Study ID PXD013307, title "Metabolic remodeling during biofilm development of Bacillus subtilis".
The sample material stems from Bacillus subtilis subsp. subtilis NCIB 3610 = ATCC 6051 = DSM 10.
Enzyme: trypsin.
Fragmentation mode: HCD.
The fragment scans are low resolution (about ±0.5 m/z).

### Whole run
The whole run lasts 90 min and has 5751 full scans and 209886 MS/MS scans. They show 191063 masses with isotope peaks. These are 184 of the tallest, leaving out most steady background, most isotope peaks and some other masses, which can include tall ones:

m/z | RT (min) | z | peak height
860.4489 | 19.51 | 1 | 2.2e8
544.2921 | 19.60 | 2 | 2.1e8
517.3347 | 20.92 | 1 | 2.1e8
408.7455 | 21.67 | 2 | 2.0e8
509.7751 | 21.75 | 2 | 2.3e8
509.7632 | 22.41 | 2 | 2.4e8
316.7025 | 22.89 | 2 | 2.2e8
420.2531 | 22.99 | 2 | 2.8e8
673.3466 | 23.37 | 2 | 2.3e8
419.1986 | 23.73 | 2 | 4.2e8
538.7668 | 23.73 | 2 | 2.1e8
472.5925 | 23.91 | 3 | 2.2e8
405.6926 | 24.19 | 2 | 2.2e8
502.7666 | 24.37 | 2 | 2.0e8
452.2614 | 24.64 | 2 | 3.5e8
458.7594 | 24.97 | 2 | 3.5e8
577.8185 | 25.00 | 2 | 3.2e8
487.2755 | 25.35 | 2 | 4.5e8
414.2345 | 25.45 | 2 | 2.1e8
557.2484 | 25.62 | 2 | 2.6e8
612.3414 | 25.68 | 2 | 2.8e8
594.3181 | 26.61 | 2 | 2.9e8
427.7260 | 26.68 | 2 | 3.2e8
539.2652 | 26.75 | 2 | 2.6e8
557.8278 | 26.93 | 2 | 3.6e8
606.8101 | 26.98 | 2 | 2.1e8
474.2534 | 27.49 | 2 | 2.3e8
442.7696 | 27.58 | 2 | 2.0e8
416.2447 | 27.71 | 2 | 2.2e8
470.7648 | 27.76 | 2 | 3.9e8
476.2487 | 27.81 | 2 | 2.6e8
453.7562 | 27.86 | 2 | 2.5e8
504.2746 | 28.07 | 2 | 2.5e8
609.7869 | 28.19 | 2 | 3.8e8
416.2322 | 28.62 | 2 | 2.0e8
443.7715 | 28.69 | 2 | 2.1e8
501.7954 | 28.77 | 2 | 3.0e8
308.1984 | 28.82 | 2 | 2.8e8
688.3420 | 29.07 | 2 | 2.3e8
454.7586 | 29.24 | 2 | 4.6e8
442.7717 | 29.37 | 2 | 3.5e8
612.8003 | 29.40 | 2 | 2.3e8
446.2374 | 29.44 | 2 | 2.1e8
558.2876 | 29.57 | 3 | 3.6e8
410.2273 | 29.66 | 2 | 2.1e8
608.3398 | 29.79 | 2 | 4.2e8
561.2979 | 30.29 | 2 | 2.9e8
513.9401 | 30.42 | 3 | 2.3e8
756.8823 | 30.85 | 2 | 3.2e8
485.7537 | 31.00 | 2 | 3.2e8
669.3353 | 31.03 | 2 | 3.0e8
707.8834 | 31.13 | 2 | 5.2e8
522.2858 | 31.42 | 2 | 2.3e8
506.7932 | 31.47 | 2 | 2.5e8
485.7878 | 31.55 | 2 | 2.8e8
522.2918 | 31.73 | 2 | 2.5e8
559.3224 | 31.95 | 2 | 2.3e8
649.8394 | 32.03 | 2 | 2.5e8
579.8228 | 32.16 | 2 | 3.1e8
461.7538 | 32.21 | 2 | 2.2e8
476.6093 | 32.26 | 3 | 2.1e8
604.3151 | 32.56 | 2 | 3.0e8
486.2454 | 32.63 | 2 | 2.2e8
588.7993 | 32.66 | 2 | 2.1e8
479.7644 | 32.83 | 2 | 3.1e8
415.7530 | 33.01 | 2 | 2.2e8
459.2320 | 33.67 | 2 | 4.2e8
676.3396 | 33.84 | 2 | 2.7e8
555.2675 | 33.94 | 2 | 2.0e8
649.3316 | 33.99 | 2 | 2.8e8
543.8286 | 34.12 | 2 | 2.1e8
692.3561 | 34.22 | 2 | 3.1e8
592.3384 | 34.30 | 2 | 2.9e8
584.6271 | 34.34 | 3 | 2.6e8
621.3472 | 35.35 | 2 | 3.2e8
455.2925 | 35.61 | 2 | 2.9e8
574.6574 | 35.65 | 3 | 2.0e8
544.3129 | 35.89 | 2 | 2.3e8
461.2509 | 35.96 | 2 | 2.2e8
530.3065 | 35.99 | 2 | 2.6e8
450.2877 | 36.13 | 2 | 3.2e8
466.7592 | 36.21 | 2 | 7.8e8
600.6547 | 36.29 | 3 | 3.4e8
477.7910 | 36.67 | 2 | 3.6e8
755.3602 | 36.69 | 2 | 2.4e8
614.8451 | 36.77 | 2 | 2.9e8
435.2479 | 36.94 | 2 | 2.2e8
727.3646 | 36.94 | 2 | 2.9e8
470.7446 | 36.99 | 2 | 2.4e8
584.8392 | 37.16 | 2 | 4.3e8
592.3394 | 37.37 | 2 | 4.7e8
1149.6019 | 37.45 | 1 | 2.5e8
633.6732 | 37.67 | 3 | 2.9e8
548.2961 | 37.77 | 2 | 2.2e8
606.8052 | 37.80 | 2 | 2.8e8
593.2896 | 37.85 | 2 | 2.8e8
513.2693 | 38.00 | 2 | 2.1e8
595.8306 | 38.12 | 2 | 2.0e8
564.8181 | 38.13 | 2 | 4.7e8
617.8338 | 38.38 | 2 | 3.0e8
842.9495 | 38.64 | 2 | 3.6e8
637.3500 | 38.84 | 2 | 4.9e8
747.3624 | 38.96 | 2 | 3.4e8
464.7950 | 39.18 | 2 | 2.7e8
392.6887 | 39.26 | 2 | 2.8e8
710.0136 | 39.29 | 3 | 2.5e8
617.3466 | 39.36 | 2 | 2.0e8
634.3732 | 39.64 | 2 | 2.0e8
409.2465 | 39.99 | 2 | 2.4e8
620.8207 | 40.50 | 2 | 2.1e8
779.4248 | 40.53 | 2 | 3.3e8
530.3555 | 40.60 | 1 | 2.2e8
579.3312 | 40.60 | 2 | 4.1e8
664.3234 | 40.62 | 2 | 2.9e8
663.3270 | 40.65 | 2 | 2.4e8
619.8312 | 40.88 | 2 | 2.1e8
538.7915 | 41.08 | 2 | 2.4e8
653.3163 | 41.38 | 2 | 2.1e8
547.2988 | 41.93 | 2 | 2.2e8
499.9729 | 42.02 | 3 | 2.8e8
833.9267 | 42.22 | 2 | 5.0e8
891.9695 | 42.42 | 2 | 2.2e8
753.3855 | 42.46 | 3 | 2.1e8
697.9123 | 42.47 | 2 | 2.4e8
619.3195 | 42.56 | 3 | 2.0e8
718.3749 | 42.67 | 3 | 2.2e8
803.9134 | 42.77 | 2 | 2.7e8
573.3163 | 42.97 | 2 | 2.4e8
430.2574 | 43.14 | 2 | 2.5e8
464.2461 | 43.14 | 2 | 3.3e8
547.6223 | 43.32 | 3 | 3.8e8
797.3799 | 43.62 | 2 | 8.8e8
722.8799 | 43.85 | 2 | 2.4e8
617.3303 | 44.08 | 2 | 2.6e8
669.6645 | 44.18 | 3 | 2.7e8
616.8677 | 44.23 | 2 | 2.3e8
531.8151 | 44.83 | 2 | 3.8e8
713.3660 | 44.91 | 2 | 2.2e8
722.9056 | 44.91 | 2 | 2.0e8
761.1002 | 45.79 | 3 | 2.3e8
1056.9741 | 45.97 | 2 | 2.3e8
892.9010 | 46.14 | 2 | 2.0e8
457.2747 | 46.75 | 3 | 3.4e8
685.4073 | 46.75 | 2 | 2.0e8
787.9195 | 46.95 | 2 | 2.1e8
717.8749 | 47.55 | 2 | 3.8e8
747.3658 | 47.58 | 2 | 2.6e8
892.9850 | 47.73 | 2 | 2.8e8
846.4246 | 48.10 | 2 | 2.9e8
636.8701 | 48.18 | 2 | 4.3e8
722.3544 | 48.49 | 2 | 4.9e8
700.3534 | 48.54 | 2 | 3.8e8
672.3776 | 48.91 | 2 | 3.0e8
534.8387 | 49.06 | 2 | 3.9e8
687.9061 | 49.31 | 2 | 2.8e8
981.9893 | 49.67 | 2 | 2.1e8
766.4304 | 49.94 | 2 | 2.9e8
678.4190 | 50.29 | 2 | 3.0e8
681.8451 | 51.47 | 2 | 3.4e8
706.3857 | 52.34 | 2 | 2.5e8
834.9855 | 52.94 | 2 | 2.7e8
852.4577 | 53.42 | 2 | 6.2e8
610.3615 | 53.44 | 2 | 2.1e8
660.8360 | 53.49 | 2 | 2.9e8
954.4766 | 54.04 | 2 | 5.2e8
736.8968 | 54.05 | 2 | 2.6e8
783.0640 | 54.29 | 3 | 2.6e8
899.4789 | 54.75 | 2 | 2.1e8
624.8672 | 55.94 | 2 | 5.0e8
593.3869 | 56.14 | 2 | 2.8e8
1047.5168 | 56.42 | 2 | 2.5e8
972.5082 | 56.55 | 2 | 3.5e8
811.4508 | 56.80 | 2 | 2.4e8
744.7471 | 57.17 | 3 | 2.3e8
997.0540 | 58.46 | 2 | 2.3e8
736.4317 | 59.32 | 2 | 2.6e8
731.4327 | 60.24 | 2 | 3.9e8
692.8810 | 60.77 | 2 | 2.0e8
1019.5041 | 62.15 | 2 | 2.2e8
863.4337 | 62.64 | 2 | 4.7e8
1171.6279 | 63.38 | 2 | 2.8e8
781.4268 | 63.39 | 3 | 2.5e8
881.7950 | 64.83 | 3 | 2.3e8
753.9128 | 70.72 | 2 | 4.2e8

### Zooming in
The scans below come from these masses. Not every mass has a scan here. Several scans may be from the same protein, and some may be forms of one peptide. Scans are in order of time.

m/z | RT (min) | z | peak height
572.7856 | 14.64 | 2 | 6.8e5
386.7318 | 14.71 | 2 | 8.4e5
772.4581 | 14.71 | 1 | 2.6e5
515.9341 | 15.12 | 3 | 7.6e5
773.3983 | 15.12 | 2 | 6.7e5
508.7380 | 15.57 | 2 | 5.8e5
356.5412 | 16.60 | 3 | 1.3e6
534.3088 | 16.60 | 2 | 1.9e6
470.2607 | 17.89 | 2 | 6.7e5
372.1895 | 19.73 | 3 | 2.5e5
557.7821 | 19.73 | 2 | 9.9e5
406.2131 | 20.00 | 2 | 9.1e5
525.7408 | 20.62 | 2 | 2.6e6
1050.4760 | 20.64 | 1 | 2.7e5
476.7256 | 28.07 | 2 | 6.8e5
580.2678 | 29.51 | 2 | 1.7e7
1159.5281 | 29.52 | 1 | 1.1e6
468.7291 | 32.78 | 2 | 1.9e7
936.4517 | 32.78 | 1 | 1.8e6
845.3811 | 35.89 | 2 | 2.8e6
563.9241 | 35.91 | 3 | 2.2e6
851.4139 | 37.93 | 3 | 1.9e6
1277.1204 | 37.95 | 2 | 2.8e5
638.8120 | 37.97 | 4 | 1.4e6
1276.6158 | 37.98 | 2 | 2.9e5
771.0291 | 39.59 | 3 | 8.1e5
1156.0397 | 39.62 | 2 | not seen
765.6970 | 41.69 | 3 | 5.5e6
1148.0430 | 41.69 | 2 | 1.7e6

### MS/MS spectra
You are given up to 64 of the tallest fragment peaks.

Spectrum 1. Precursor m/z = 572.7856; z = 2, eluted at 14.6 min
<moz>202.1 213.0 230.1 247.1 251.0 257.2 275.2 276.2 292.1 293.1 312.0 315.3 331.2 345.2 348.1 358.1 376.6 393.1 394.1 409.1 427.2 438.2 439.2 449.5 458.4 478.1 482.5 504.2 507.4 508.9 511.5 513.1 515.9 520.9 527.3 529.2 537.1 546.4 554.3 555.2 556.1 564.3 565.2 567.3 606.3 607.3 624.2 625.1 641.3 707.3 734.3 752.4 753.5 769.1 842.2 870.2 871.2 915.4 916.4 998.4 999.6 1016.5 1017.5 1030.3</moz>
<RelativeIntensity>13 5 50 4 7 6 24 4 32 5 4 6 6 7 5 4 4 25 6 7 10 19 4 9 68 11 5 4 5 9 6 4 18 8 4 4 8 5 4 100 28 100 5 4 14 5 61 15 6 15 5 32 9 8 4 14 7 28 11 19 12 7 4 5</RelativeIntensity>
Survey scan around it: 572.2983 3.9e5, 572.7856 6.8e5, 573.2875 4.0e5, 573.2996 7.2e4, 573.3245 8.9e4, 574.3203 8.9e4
Assigned peaks:
- y2, 275.2
- y3, 438.2
- y4, 567.3
- y5, 624.2
- y6, 752.4
- y6++, 376.6
- y7, 915.4
- y7++, 458.4
- y8++, 515.9
- b2, 230.1
- b3, 393.1
- b6, 707.3
- b8, 998.4
- y2-H2O, 257.2
- y5-H2O, 606.3
- b2-NH3, 213.0
- b4-NH3, 504.2
- a2, 202.1
- b3 isotope, 394.1
- y3 isotope, 439.2
- y5 isotope, 625.1
- y6 isotope, 753.5
- y7 isotope, 916.4
- b8 isotope, 999.6
Candidate peptides: {"NDYKGEYKK": "99%"}
Source protein: Putative lipoprotein YvcA (yvcA, O06965)

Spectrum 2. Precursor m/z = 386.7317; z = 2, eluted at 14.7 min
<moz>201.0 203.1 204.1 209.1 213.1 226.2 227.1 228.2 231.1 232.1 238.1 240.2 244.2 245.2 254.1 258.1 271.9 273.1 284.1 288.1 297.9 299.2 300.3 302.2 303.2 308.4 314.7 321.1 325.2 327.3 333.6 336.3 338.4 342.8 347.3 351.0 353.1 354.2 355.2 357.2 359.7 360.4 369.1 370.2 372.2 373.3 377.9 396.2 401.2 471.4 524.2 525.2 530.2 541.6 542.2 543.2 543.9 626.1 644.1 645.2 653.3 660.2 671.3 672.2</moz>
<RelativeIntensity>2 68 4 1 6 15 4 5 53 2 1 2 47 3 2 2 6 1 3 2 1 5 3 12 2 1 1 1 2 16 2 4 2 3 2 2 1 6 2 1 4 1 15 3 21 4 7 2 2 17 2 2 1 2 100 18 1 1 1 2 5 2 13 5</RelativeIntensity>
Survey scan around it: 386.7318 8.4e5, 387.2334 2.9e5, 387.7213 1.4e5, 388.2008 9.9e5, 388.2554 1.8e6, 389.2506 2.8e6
Assigned peaks:
- y2, 244.2
- y3, 372.2
- y4, 471.4
- y5, 542.2
- y6, 671.3
- b2, 231.1
- b3, 302.2
- y2-H2O, 226.2
- y3-H2O, 354.2
- y6-H2O, 653.3
- y6-H2O++, 327.3
- b2-H2O, 213.1
- b3-H2O, 284.1
- a2, 203.1
- y3 isotope, 373.3
- y5 isotope, 543.2
- y6 isotope, 672.2
Candidate peptides: {"TEAVKPK": "99%"}
Source protein: Putative lipoprotein YvcA (yvcA, O06965)

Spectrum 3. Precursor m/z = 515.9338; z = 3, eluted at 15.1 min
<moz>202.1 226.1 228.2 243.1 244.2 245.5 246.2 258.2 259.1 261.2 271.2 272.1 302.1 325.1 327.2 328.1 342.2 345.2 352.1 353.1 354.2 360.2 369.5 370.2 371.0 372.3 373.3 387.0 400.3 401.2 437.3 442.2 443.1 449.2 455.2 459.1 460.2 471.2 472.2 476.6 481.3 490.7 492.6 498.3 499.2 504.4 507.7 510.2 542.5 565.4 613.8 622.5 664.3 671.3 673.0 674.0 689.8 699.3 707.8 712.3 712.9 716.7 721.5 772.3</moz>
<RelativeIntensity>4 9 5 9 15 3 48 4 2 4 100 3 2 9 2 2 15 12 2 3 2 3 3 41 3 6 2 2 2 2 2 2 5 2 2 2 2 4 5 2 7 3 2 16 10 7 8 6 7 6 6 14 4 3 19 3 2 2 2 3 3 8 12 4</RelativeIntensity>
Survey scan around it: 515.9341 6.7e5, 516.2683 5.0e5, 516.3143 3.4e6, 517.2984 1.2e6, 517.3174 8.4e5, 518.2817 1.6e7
Against scan 2, the neutral mass is about 773.33 Da heavier. Shared peaks include scan 2's y2, y3 and y4.
Assigned peaks:
- y2, 244.2
- y3, 372.3
- y4, 471.2
- y9++, 507.7
- y10++, 565.4
- y11++, 622.5
- y12++, 673.0
- b2, 202.1
- y2-H2O, 226.1
Candidate peptides: {"NSTNDNKTEAVKPK": "99%"}
Source protein: Putative lipoprotein YvcA (yvcA, O06965)

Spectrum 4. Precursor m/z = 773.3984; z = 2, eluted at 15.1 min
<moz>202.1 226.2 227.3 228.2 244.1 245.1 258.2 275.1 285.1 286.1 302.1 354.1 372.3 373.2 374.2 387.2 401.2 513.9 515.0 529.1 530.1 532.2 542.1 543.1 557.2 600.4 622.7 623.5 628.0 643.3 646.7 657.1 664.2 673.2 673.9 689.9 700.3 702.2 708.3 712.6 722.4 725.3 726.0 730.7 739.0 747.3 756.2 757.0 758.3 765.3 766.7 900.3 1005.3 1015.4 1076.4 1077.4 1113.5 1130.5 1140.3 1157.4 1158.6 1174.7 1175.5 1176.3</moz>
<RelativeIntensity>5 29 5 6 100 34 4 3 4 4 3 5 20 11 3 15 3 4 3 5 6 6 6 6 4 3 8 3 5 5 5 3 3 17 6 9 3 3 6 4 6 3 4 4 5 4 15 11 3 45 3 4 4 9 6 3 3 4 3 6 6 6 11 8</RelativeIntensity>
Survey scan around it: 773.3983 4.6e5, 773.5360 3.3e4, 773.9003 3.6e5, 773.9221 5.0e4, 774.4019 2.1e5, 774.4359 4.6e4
The same neutral mass as scan 3, in a different charge state and at about the same time. The peaks in common include that scan's b2, y2, y3 and y12++.
Assigned peaks:
- y2, 244.1
- y3, 372.3
- y7++, 387.2
- y12++, 673.2
- b2, 202.1
- b5, 532.2
- y2-H2O, 226.2
- b3-H2O, 285.1
- b7-H2O, 756.2
- b11-NH3, 1157.4
- a3, 275.1
- parent-NH3++, 765.3
Candidate peptides: {"NSTNDNKTEAVKPK": "99%"}
Source protein: Putative lipoprotein YvcA (yvcA, O06965)

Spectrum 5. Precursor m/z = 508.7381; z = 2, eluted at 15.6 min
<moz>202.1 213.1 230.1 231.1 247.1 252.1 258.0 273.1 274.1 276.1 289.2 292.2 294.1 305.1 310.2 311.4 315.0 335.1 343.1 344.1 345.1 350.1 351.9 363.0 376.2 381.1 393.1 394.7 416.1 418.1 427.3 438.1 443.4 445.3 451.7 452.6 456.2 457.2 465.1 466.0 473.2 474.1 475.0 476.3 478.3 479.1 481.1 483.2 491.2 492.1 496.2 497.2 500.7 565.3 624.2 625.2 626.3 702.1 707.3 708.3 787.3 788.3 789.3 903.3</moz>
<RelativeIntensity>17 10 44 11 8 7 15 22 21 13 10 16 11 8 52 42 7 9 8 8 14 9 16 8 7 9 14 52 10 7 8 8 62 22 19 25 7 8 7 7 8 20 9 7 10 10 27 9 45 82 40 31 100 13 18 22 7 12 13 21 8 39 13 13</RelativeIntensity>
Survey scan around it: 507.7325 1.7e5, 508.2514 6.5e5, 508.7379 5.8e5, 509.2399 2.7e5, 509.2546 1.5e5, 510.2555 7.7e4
Relative to scan 1, this peptide measures about 128.10 Da lighter. Shared peaks include that scan's b2, b3 and b6. Moved by the same mass, divided by the ion's charge: scan 1's y3 to 310.2 (y2 here), y5 to 496.2 (y4 here), y6 to 624.2 (y5 here), y7 to 787.3 (y6 here), y8++ to 451.7 (y7++ here).
Assigned peaks:
- y2, 310.2
- y4, 496.2
- y5, 624.2
- y6, 787.3
- y7++, 451.7
- b2, 230.1
- b3, 393.1
- b6, 707.3
- y2-H2O, 292.2
- b2-NH3, 213.1
- b3-NH3, 376.2
- a2, 202.1
- parent-NH3++, 500.7
Candidate peptides: {"NDYKGEYK": "99%"}
Source protein: Putative lipoprotein YvcA (yvcA, O06965)

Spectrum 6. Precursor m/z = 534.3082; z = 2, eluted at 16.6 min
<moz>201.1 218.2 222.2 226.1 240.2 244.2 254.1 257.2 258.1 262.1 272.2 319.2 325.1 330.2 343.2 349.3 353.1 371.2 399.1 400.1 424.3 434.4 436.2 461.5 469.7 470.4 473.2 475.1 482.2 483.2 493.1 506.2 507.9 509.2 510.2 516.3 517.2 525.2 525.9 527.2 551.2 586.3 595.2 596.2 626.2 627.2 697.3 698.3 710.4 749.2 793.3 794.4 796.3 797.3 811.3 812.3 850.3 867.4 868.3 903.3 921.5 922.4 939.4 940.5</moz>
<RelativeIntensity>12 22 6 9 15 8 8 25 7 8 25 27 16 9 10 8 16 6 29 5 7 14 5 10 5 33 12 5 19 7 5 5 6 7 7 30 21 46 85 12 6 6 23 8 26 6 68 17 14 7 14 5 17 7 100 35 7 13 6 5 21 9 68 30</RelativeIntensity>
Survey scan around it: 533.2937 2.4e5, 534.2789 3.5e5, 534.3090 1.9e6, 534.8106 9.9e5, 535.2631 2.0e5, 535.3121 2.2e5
Assigned peaks:
- y2, 218.2
- y3, 319.2
- y4, 482.2
- y5, 595.2
- y6, 710.4
- y7, 811.3
- y8, 939.4
- y8++, 470.4
- b2, 257.2
- b4, 473.2
- b5, 586.3
- b6, 749.2
- b7, 850.3
- b8, 921.5
- y2-NH3, 201.1
- y7-H2O, 793.3
- b2-NH3, 240.2
- b8-H2O, 903.3
- a3, 330.2
- parent-H2O++, 525.2
- y4 isotope, 483.2
- y5 isotope, 596.2
- y7 isotope, 812.3
- b8 isotope, 922.4
- y8 isotope, 940.5
Candidate peptides: {"KKTDIYTAK": "99%"}
Source protein: Putative lipoprotein YvcA (yvcA, O06965)

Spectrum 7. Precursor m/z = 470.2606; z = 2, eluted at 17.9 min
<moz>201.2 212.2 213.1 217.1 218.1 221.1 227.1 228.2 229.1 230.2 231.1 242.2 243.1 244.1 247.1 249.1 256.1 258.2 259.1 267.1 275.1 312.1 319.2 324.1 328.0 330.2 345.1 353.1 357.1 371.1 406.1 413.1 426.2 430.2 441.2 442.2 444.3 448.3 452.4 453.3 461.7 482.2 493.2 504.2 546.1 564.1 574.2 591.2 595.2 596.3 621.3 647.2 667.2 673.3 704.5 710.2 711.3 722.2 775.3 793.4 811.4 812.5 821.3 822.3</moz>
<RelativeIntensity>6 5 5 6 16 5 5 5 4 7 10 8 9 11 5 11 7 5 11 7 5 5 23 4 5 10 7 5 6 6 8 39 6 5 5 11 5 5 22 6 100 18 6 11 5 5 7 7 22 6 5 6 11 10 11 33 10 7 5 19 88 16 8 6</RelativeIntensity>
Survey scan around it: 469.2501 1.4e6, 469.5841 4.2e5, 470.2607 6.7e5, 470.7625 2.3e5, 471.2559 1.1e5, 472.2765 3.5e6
Against scan 6, the neutral mass is about 128.10 Da lighter. The peaks in common include that scan's y2, y3, y4, y5, y6 and y7. Moved by the same mass: that scan's b4 to 345.1 (b3 here), b6 to 621.3 (b5 here), b7 to 722.2 (b6 here), b8 to 793.4 (b7 here).
Assigned peaks:
- y2, 218.1
- y3, 319.2
- y4, 482.2
- y5, 595.2
- y6, 710.2
- y7, 811.4
- b2, 230.2
- b3, 345.1
- b5, 621.3
- b6, 722.2
- b7, 793.4
- b2-H2O, 212.2
- b2-NH3, 213.1
- b3-NH3, 328.0
- b4-NH3, 441.2
- b7-H2O, 775.3
- parent-H2O++, 461.7
- y5 isotope, 596.3
- y6 isotope, 711.3
- y7 isotope, 812.5
Candidate peptides: {"KTDIYTAK": "99%"}
Source protein: Putative lipoprotein YvcA (yvcA, O06965)

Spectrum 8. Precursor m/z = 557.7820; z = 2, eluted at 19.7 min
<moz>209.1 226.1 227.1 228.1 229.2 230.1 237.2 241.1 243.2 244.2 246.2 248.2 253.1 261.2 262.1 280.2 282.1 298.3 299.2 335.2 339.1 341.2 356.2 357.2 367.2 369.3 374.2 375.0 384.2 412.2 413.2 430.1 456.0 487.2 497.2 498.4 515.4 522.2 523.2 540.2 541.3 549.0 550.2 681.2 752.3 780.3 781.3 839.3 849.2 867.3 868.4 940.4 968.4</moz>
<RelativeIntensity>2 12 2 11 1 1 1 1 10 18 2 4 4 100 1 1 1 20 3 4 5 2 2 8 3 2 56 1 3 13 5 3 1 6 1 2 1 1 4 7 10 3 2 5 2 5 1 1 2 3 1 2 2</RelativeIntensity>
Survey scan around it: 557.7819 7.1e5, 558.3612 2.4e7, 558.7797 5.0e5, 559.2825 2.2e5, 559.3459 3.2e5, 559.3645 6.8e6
Assigned peaks:
- y2, 248.2
- y3, 335.2
- b5, 681.2
- b6, 780.3
- b7, 867.3
- b3-H2O, 369.3
- a6, 752.3
- parent-H2O++, 549.0
- b6 isotope, 781.3
- b7 isotope, 868.4
Candidate peptides: {"TREYMVSTK": "90%"}
Source protein: Putative lipoprotein YvcA (yvcA, O06965)

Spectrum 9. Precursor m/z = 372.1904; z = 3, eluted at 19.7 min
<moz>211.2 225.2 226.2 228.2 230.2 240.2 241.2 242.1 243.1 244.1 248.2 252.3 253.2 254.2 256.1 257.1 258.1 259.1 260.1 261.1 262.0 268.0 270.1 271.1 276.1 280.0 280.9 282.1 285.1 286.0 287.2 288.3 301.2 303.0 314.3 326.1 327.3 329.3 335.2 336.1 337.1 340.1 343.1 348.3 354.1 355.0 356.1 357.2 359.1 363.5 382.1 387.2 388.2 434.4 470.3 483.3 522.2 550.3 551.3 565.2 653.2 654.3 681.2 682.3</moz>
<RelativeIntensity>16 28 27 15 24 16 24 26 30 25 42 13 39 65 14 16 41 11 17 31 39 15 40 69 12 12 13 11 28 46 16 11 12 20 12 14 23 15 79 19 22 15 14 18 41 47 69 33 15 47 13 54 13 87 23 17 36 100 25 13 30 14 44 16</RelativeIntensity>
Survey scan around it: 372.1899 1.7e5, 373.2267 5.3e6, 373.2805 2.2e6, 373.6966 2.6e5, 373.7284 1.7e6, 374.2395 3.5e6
Assigned peaks:
- y2, 248.2
- y3, 335.2
- b2, 258.1
- b3, 387.2
- b4, 550.3
- b7++, 434.4
- b2-H2O, 240.2
- a2 or y2-H2O, 230.2
- b3 isotope, 388.2
- b4 isotope, 551.3
Candidate peptides: {"TREYMVSTK": "99%"}
Source protein: Putative lipoprotein YvcA (yvcA, O06965)

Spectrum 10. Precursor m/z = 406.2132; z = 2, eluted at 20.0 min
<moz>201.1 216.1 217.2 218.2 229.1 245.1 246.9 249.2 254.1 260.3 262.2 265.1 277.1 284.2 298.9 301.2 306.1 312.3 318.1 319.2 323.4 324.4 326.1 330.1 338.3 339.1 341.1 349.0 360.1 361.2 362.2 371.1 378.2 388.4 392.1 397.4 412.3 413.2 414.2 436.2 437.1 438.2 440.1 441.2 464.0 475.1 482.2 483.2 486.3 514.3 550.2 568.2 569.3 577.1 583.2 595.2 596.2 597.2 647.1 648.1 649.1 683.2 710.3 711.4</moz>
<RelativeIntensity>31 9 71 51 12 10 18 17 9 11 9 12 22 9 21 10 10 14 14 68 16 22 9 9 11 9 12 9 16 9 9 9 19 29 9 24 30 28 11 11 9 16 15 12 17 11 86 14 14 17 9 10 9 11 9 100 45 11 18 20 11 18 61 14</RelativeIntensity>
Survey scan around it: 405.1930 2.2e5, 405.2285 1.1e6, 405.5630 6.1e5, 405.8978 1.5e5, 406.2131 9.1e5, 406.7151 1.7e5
Relative to scan 7, this peptide measures about 128.09 Da lighter. Recurring here: that scan's y3, y4, y5 and y6. Moved by the same mass: scan 7's b3 to 217.2 (b2 here).
Assigned peaks:
- y3, 319.2
- y4, 482.2
- y5, 595.2
- y6, 710.3
- b2, 217.2
- b3, 330.1
- parent-H2O++, 397.4
- y4 isotope, 483.2
- y5 isotope, 596.2
- y6 isotope, 711.4
Candidate peptides: {"TDIYTAK": "98%"}
Source protein: Putative lipoprotein YvcA (yvcA, O06965)

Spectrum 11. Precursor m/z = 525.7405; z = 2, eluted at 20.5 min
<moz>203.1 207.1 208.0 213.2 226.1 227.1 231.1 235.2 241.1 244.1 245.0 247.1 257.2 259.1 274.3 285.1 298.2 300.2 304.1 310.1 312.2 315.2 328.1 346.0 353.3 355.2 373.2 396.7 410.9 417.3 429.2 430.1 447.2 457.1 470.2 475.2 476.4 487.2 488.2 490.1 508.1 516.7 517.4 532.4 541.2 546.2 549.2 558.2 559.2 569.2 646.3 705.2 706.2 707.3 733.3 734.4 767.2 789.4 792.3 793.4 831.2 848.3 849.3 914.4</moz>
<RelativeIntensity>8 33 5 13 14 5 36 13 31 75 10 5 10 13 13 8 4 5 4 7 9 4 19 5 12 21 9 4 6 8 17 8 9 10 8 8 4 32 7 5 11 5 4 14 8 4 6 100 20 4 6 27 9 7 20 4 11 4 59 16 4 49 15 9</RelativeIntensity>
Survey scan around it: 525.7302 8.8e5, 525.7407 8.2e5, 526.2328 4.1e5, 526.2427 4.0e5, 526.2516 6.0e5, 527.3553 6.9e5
Assigned peaks:
- y2, 244.1
- y3, 373.2
- y4, 487.2
- y5, 558.2
- y6, 705.2
- y6++, 353.3
- y7, 792.3
- y7++, 396.7
- b2, 259.1
- b3, 346.0
- y2-H2O, 226.1
- y3-H2O, 355.2
- y4-NH3, 470.2
- y5-NH3, 541.2
- b2-H2O, 241.1
- b3-H2O, 328.1
- b4-H2O, 475.2
- b5-H2O, 546.2
- b7-H2O, 789.4
- a2, 231.1
- parent-H2O++, 516.7
- y4 isotope, 488.2
- y5 isotope, 559.2
- y6 isotope, 706.2
- y7 isotope, 793.4
Candidate peptides: {"EESFANEPK": "99%"}
Source protein: Putative lipoprotein YvcA (yvcA, O06965)

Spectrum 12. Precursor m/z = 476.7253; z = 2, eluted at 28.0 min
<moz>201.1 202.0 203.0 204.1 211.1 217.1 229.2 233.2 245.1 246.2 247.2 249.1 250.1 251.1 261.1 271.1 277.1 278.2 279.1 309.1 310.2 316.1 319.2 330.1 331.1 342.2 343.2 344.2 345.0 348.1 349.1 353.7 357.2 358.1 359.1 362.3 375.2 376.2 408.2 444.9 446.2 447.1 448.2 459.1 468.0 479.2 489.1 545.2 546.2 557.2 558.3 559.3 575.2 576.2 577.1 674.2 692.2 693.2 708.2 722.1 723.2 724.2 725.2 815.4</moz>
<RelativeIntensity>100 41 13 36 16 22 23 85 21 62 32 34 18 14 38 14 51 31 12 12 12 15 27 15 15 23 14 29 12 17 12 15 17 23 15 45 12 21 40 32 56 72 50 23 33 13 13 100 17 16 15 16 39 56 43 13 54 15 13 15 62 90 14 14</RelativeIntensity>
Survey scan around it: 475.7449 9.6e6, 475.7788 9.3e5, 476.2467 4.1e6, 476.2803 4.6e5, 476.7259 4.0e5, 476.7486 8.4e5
Assigned peaks:
- y2, 204.1
- y3, 319.2
- y4, 448.2
- y5, 545.2
- y6, 692.2
- b2, 261.1
- b3, 408.2
- a2, 233.2
- parent-H2O++, 468.0
- y5 isotope, 546.2
- y6 isotope, 693.2
Candidate peptides: {"M[Oxidation]LFPEDGK": "98%"}
Source protein: Putative lipoprotein YvcA (yvcA, O06965)

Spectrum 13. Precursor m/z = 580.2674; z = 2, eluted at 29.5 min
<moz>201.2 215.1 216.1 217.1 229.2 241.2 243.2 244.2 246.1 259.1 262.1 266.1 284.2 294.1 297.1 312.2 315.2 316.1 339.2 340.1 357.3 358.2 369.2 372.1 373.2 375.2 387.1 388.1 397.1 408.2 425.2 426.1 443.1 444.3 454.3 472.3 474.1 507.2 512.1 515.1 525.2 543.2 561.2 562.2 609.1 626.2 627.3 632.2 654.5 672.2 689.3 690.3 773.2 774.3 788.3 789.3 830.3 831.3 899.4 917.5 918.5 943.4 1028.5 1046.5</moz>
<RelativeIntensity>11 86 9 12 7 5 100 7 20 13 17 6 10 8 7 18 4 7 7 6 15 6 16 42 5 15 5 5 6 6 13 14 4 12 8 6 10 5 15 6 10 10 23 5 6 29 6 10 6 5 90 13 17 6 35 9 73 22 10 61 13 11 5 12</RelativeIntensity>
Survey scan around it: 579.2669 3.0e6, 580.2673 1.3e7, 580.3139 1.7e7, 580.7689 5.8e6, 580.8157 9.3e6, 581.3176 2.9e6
Assigned peaks:
- y2, 262.1
- y3, 425.2
- y4, 512.1
- y5, 626.2
- y6, 773.2
- y7, 830.3
- y8, 943.4
- y8++, 472.3
- b2, 217.1
- b4, 387.1
- y3-NH3, 408.2
- y5-NH3, 609.1
- b3-H2O, 312.2
- b4-H2O, 369.2
- y5 isotope, 627.3
- y6 isotope, 774.3
- y7 isotope, 831.3
Candidate peptides: {"ESIGFNSYDK": "99%"}
Source protein: Putative lipoprotein YvcA (yvcA, O06965)

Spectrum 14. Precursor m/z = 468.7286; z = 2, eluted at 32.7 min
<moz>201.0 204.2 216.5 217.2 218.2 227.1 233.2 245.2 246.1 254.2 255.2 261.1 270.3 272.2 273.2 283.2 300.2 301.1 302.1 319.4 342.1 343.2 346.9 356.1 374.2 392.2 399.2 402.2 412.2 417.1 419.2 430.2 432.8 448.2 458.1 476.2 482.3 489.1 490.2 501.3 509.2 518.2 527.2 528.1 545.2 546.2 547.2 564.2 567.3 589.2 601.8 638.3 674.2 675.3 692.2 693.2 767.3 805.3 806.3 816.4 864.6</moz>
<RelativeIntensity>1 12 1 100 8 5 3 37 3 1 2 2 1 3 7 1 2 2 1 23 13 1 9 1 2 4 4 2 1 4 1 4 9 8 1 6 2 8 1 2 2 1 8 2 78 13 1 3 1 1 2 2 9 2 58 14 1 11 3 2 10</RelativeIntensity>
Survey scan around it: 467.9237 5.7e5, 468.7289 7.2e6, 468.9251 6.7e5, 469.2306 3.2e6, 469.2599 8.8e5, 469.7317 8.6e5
Compared with scan 12, this peptide measures about 15.99 Da lighter. The peaks in common include that scan's y2, y3, y4, y5 and y6. Shifted by that mass: scan 12's b2 to 245.2, b3 to 392.2.
Assigned peaks:
- y2, 204.2
- y3, 319.4
- y4, 448.2
- y5, 545.2
- y5++, 273.2
- y6, 692.2
- y6++, 346.9
- y7, 805.3
- b2, 245.2
- b3, 392.2
- b4, 489.1
- y3-H2O, 301.1
- y4-H2O, 430.2
- y5-H2O, 527.2
- y6-H2O, 674.2
- b2-H2O, 227.1
- b3-H2O, 374.2
- a2, 217.2
- b4 isotope, 490.2
- y5-H2O isotope, 528.1
- y5 isotope, 546.2
- y6 isotope, 693.2
- y7 isotope, 806.3
Candidate peptides: {"MLFPEDGK": "99%"}
Source protein: Putative lipoprotein YvcA (yvcA, O06965)

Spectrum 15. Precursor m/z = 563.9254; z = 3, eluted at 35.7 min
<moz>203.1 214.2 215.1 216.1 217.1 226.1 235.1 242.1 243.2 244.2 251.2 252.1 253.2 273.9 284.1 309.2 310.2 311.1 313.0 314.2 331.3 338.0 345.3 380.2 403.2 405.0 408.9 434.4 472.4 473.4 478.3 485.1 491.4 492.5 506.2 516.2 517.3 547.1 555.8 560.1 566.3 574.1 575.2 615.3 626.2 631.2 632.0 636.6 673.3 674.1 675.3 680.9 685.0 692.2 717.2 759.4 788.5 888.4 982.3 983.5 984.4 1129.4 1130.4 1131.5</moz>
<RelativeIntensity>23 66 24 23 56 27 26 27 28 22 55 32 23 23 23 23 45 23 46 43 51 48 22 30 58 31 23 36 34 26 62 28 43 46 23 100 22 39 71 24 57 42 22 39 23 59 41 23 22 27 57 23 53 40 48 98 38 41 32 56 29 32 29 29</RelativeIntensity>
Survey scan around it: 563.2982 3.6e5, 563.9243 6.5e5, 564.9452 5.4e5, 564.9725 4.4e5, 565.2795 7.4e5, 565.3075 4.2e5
Assigned peaks:
- y2, 310.2
- y4, 574.1
- y5, 673.3
- y7++, 434.4
- y9, 1129.4
- y10++, 631.2
- b2, 217.1
- b3, 331.3
Candidate peptides: {"DTNVMFDGHVTYYK": "99%"}
Source protein: Putative lipoprotein YvcA (yvcA, O06965)

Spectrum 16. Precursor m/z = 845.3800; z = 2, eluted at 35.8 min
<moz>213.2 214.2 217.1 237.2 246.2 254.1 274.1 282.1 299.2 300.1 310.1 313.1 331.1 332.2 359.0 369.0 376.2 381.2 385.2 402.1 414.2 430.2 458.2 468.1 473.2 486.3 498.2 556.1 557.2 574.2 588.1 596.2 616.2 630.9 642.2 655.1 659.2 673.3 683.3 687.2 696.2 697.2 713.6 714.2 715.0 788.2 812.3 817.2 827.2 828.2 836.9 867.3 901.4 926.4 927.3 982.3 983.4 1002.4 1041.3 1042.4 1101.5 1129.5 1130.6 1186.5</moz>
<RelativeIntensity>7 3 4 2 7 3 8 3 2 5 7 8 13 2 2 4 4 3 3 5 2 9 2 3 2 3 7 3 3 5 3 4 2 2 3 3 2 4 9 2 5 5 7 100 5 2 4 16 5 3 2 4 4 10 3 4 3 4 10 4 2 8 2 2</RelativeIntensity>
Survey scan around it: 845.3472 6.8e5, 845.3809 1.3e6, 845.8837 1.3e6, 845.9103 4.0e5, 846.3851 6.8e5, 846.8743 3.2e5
The same neutral mass as scan 15, in a different charge state and at about the same time. Recurring here: scan 15's b2, b3, y2, y4, y5 and y9.
Assigned peaks:
- y2, 310.1
- y3, 473.2
- y4, 574.2
- y5, 673.3
- y7, 867.3
- y8, 982.3
- y9, 1129.5
- b2, 217.1
- b3, 331.1
- b4, 430.2
- b3-H2O, 313.1
- a4, 402.1
- y8 isotope, 983.4
- y9 isotope, 1130.6
Candidate peptides: {"DTNVMFDGHVTYYK": "99%"}
Source protein: Putative lipoprotein YvcA (yvcA, O06965)

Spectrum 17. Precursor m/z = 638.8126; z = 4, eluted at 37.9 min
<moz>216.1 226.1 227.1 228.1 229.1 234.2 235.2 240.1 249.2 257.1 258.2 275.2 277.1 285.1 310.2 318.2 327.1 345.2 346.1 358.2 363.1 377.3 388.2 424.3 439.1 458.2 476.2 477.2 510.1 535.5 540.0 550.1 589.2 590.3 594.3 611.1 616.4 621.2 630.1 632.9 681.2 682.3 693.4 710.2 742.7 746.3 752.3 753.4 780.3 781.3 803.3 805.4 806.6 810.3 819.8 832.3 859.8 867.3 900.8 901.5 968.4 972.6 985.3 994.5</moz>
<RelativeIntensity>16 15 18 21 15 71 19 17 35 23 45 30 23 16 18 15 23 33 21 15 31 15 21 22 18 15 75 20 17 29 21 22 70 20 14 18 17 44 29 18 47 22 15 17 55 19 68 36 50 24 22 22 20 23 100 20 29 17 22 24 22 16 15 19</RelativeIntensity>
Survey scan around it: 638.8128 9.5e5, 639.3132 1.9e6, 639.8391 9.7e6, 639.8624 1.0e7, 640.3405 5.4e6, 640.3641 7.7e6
Relative to scan 8, the neutral mass is about 1437.67 Da heavier. Recurring here: scan 8's b5, b6 and b7.
Assigned peaks:
- y2, 234.2
- y3, 363.1
- y4, 476.2
- y5, 589.2
- y6, 752.3
- b2, 258.2
- b4, 550.1
- b5, 681.2
- b6, 780.3
- b7, 867.3
- b8, 968.4
- b12++, 742.7
- b14++, 819.8
- b15++, 900.8
- y2-H2O, 216.1
- y3-H2O, 345.2
- b14-H2O++, 810.3
- y4-H2O or y7++, 458.2
- y4 isotope, 477.2
- y5 isotope, 590.3
- b5 isotope, 682.3
- y6 isotope, 753.4
- b6 isotope, 781.3
Candidate peptides: {"TREYMVSTKEEEPGYYLLESK": "99%"}
Source protein: Putative lipoprotein YvcA (yvcA, O06965)

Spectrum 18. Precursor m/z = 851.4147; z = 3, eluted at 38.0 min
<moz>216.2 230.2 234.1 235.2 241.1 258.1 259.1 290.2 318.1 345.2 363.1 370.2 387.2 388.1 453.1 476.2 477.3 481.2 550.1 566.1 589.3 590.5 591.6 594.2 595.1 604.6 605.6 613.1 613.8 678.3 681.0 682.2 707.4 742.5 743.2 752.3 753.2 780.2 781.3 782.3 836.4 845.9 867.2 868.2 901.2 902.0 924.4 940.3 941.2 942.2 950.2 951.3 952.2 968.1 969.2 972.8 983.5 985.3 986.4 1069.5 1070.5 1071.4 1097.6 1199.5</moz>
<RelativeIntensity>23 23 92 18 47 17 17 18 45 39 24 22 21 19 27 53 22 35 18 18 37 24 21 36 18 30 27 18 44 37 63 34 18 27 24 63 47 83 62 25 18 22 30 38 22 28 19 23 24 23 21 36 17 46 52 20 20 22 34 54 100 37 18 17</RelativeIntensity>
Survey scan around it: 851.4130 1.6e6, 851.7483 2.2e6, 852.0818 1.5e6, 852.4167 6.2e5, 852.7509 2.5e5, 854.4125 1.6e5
The same neutral mass as scan 17, in a different charge state and at about the same time. The peaks in common include that scan's b7, b12++, b15++, y2, y3, y4, y5 and y6.
Assigned peaks:
- y2, 234.1
- y3, 363.1
- y4, 476.2
- y5, 589.3
- y6, 752.3
- y9, 1069.5
- b2, 258.1
- b3, 387.2
- b4, 550.1
- b5, 681.0
- b6, 780.2
- b7, 867.2
- b10++, 613.8
- b12++, 742.5
- b15++, 901.2
- b8-H2O, 950.2
- a8, 940.3
- y4 isotope, 477.3
- b5 isotope, 682.2
Candidate peptides: {"TREYMVSTKEEEPGYYLLESK": "99%"}
Source protein: Putative lipoprotein YvcA (yvcA, O06965)

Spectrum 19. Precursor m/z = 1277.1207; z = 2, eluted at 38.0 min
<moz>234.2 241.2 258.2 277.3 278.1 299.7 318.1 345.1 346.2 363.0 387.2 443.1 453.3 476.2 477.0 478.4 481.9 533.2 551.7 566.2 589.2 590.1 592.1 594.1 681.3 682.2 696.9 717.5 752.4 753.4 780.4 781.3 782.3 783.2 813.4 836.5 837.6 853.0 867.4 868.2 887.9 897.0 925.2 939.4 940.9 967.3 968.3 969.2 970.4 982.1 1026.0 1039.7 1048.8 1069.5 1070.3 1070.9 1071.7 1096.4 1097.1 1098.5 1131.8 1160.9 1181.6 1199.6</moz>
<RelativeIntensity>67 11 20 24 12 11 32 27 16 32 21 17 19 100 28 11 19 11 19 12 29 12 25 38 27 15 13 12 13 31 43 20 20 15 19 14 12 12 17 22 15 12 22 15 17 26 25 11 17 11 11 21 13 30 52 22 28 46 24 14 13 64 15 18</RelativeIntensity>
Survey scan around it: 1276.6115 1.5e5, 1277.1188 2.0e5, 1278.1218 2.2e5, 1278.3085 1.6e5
Assigned peaks:
- y2, 234.2
- y3, 363.0
- y4, 476.2
- y5, 589.2
- y6, 752.4
- y9, 1069.5
- b2, 258.2
- b3, 387.2
- b5, 681.3
- b6, 780.4
- b7, 867.4
- b9, 1096.4
- y3-H2O, 345.1
- b2-NH3, 241.2
- b4-NH3, 533.2
- y4 isotope, 477.0
- y5 isotope, 590.1
- b5 isotope, 682.2
- b6 isotope, 781.3
Candidate peptides: {"TREYMVSTKEEEPGYYLLESK as its M+1 isotope": "99%"}
Source protein: Putative lipoprotein YvcA (yvcA, O06965)

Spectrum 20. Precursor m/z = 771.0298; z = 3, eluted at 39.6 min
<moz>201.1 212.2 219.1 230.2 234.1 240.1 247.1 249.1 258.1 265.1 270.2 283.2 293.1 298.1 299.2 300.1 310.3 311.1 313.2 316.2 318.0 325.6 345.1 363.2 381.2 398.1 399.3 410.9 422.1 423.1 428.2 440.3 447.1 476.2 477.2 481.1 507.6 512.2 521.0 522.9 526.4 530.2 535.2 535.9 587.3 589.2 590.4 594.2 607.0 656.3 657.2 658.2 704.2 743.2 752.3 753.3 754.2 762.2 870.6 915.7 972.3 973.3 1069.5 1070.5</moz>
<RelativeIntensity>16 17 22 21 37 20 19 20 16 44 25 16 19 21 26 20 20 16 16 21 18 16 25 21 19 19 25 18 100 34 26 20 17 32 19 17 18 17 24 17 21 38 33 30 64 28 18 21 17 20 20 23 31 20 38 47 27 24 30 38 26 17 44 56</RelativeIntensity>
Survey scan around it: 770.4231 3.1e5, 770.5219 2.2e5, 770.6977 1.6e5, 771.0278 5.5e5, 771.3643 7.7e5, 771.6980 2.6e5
Relative to scan 17, the neutral mass is about 241.15 Da lighter. The peaks in common include that scan's y2, y3, y4, y5 and y6.
Assigned peaks:
- y2, 234.1
- y3, 363.2
- y4, 476.2
- y5, 589.2
- y6, 752.3
- y8, 972.3
- y9, 1069.5
- y9++, 535.2
- b2, 293.1
- b7++, 428.2
- y3-H2O, 345.1
- a2, 265.1
- y8 isotope, 973.3
Candidate peptides: {"EYM[Oxidation]VSTKEEEPGYYLLESK": "99%"}
Source protein: Putative lipoprotein YvcA (yvcA, O06965)

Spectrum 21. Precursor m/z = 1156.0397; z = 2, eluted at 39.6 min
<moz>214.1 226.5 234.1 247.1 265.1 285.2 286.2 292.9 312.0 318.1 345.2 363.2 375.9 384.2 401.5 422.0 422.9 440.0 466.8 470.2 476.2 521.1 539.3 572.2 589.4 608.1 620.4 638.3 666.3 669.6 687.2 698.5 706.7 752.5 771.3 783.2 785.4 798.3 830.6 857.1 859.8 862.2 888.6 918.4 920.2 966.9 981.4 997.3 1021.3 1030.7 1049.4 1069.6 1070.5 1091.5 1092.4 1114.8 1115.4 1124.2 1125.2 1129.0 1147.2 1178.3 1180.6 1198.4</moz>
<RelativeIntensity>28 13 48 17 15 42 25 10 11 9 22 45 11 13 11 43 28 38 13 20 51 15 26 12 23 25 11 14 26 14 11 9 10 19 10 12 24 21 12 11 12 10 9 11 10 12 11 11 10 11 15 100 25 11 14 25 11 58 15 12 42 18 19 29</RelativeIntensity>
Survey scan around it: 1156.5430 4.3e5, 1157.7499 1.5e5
Same neutral mass as scan 20, at another charge and at about the same time. The peaks in common include scan 20's y2, y3, y4, y5, y6 and y9.
Assigned peaks:
- y2, 234.1
- y3, 363.2
- y4, 476.2
- y5, 589.4
- y6, 752.5
- y9, 1069.6
- y18++, 1091.5
- b3, 440.0
- b4, 539.3
- y3-H2O, 345.2
- y10-H2O, 1180.6
- a2, 265.1
- parent-H2O++, 1147.2
- y9 isotope, 1070.5
Candidate peptides: {"EYM[Oxidation]VSTKEEEPGYYLLESK": "99%"}
Source protein: Putative lipoprotein YvcA (yvcA, O06965)

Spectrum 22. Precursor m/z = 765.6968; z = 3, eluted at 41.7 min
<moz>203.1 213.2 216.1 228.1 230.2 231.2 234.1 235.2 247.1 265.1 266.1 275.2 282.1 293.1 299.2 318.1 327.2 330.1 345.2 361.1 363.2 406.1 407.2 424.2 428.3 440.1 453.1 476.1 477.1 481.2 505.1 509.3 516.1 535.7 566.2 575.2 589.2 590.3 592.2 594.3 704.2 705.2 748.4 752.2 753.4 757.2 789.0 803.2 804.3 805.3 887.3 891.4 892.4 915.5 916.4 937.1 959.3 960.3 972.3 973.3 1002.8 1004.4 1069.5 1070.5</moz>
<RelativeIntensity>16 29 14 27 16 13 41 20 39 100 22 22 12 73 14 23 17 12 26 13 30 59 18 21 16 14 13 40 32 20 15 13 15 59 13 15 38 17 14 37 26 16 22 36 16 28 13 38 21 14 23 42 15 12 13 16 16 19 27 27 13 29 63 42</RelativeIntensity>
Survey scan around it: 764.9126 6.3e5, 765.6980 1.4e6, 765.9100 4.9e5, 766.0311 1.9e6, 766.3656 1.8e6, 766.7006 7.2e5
Compared with scan 21, the neutral mass is about 16.00 Da lighter. Recurring here: scan 21's y2, y3, y4, y5, y6 and y9. Shifted by that mass: that scan's b3 to 424.2.
Assigned peaks:
- y2, 234.1
- y3, 363.2
- y4, 476.1
- y5, 589.2
- y6, 752.2
- y7, 915.5
- y8, 972.3
- y9, 1069.5
- y9++, 535.7
- y15++, 887.3
- b2, 293.1
- b3, 424.2
- y2-H2O, 216.1
- y3-H2O, 345.2
- b3-H2O, 406.1
- b4-H2O, 505.1
- a2, 265.1
- b3-H2O isotope, 407.2
- y5 isotope, 590.3
- y6 isotope, 753.4
- y9 isotope, 1070.5
Candidate peptides: {"EYMVSTKEEEPGYYLLESK": "99%"}
Source protein: Putative lipoprotein YvcA (yvcA, O06965)

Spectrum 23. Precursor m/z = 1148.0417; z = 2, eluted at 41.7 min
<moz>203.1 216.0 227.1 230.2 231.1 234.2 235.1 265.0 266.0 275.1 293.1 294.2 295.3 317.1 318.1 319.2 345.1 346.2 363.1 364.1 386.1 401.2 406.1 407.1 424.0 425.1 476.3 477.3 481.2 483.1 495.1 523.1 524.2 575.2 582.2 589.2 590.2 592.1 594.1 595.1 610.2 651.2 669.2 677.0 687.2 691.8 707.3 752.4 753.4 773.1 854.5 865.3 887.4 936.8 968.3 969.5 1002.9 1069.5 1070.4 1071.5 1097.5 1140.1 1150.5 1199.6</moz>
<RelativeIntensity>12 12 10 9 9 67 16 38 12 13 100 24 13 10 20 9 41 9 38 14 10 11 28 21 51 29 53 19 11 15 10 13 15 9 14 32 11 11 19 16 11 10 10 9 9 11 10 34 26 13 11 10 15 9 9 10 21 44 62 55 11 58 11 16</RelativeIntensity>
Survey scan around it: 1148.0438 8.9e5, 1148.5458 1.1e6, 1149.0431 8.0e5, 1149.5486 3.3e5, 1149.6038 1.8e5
The same neutral mass as scan 22, in a different charge state and at about the same time. Shared peaks include scan 22's b2, b3, y2, y3, y4, y5, y6 and y9.
Assigned peaks:
- y2, 234.2
- y3, 363.1
- y4, 476.3
- y5, 589.2
- y6, 752.4
- y9, 1069.5
- b2, 293.1
- b3, 424.0
- b4, 523.1
- b5, 610.2
- b8, 968.3
- b9, 1097.5
- y2-H2O, 216.0
- y3-H2O, 345.1
- b2-H2O, 275.1
- b3-H2O, 406.1
- b5-H2O, 592.1
- a2, 265.0
- a4, 495.1
- a5, 582.2
- y3 isotope, 364.1
- y4 isotope, 477.3
- y5 isotope, 590.2
Candidate peptides: {"EYMVSTKEEEPGYYLLESK": "99%"}
Source protein: Putative lipoprotein YvcA (yvcA, O06965)

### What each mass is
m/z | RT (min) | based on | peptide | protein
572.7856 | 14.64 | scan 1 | NDYKGEYKK | yvcA
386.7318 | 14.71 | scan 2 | TEAVKPK | yvcA
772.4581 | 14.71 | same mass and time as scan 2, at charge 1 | TEAVKPK | yvcA
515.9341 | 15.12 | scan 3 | NSTNDNKTEAVKPK | yvcA
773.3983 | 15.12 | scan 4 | NSTNDNKTEAVKPK | yvcA
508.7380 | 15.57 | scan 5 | NDYKGEYK | yvcA
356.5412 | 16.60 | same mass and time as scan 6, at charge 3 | KKTDIYTAK | yvcA
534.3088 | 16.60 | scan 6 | KKTDIYTAK | yvcA
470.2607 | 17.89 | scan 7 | KTDIYTAK | yvcA
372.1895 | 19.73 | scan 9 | TREYMVSTK | yvcA
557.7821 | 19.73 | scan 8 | TREYMVSTK | yvcA
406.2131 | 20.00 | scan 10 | TDIYTAK | yvcA
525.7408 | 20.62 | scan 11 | EESFANEPK | yvcA
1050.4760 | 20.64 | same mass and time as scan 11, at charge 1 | EESFANEPK | yvcA
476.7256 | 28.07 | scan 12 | M[Oxidation]LFPEDGK | yvcA
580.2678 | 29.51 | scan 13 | ESIGFNSYDK | yvcA
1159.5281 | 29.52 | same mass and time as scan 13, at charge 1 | ESIGFNSYDK | yvcA
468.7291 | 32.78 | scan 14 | MLFPEDGK | yvcA
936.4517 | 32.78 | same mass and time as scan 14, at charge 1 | MLFPEDGK | yvcA
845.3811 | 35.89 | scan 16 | DTNVMFDGHVTYYK | yvcA
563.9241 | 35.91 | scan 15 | DTNVMFDGHVTYYK | yvcA
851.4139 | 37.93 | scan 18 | TREYMVSTKEEEPGYYLLESK | yvcA
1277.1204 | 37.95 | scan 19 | TREYMVSTKEEEPGYYLLESK as its M+1 isotope | yvcA
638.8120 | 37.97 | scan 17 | TREYMVSTKEEEPGYYLLESK | yvcA
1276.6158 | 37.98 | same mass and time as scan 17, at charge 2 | TREYMVSTKEEEPGYYLLESK | yvcA
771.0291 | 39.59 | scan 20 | EYM[Oxidation]VSTKEEEPGYYLLESK | yvcA
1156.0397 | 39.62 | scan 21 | EYM[Oxidation]VSTKEEEPGYYLLESK | yvcA
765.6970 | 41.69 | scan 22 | EYMVSTKEEEPGYYLLESK | yvcA
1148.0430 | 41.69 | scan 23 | EYMVSTKEEEPGYYLLESK | yvcA

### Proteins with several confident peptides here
- Scans 1, 2, 3, 4, 5, 6, 7, 8, 9, 10, 11, 12, 13, 14, 15, 16, 17, 18, 19, 20, 21, 22 and 23: 14 peptides of Putative lipoprotein YvcA (yvcA, O06965). These scans cover residues 27-40, 58-78, 84-91, 105-137, 147-155 and 159-167 of its 241 residues.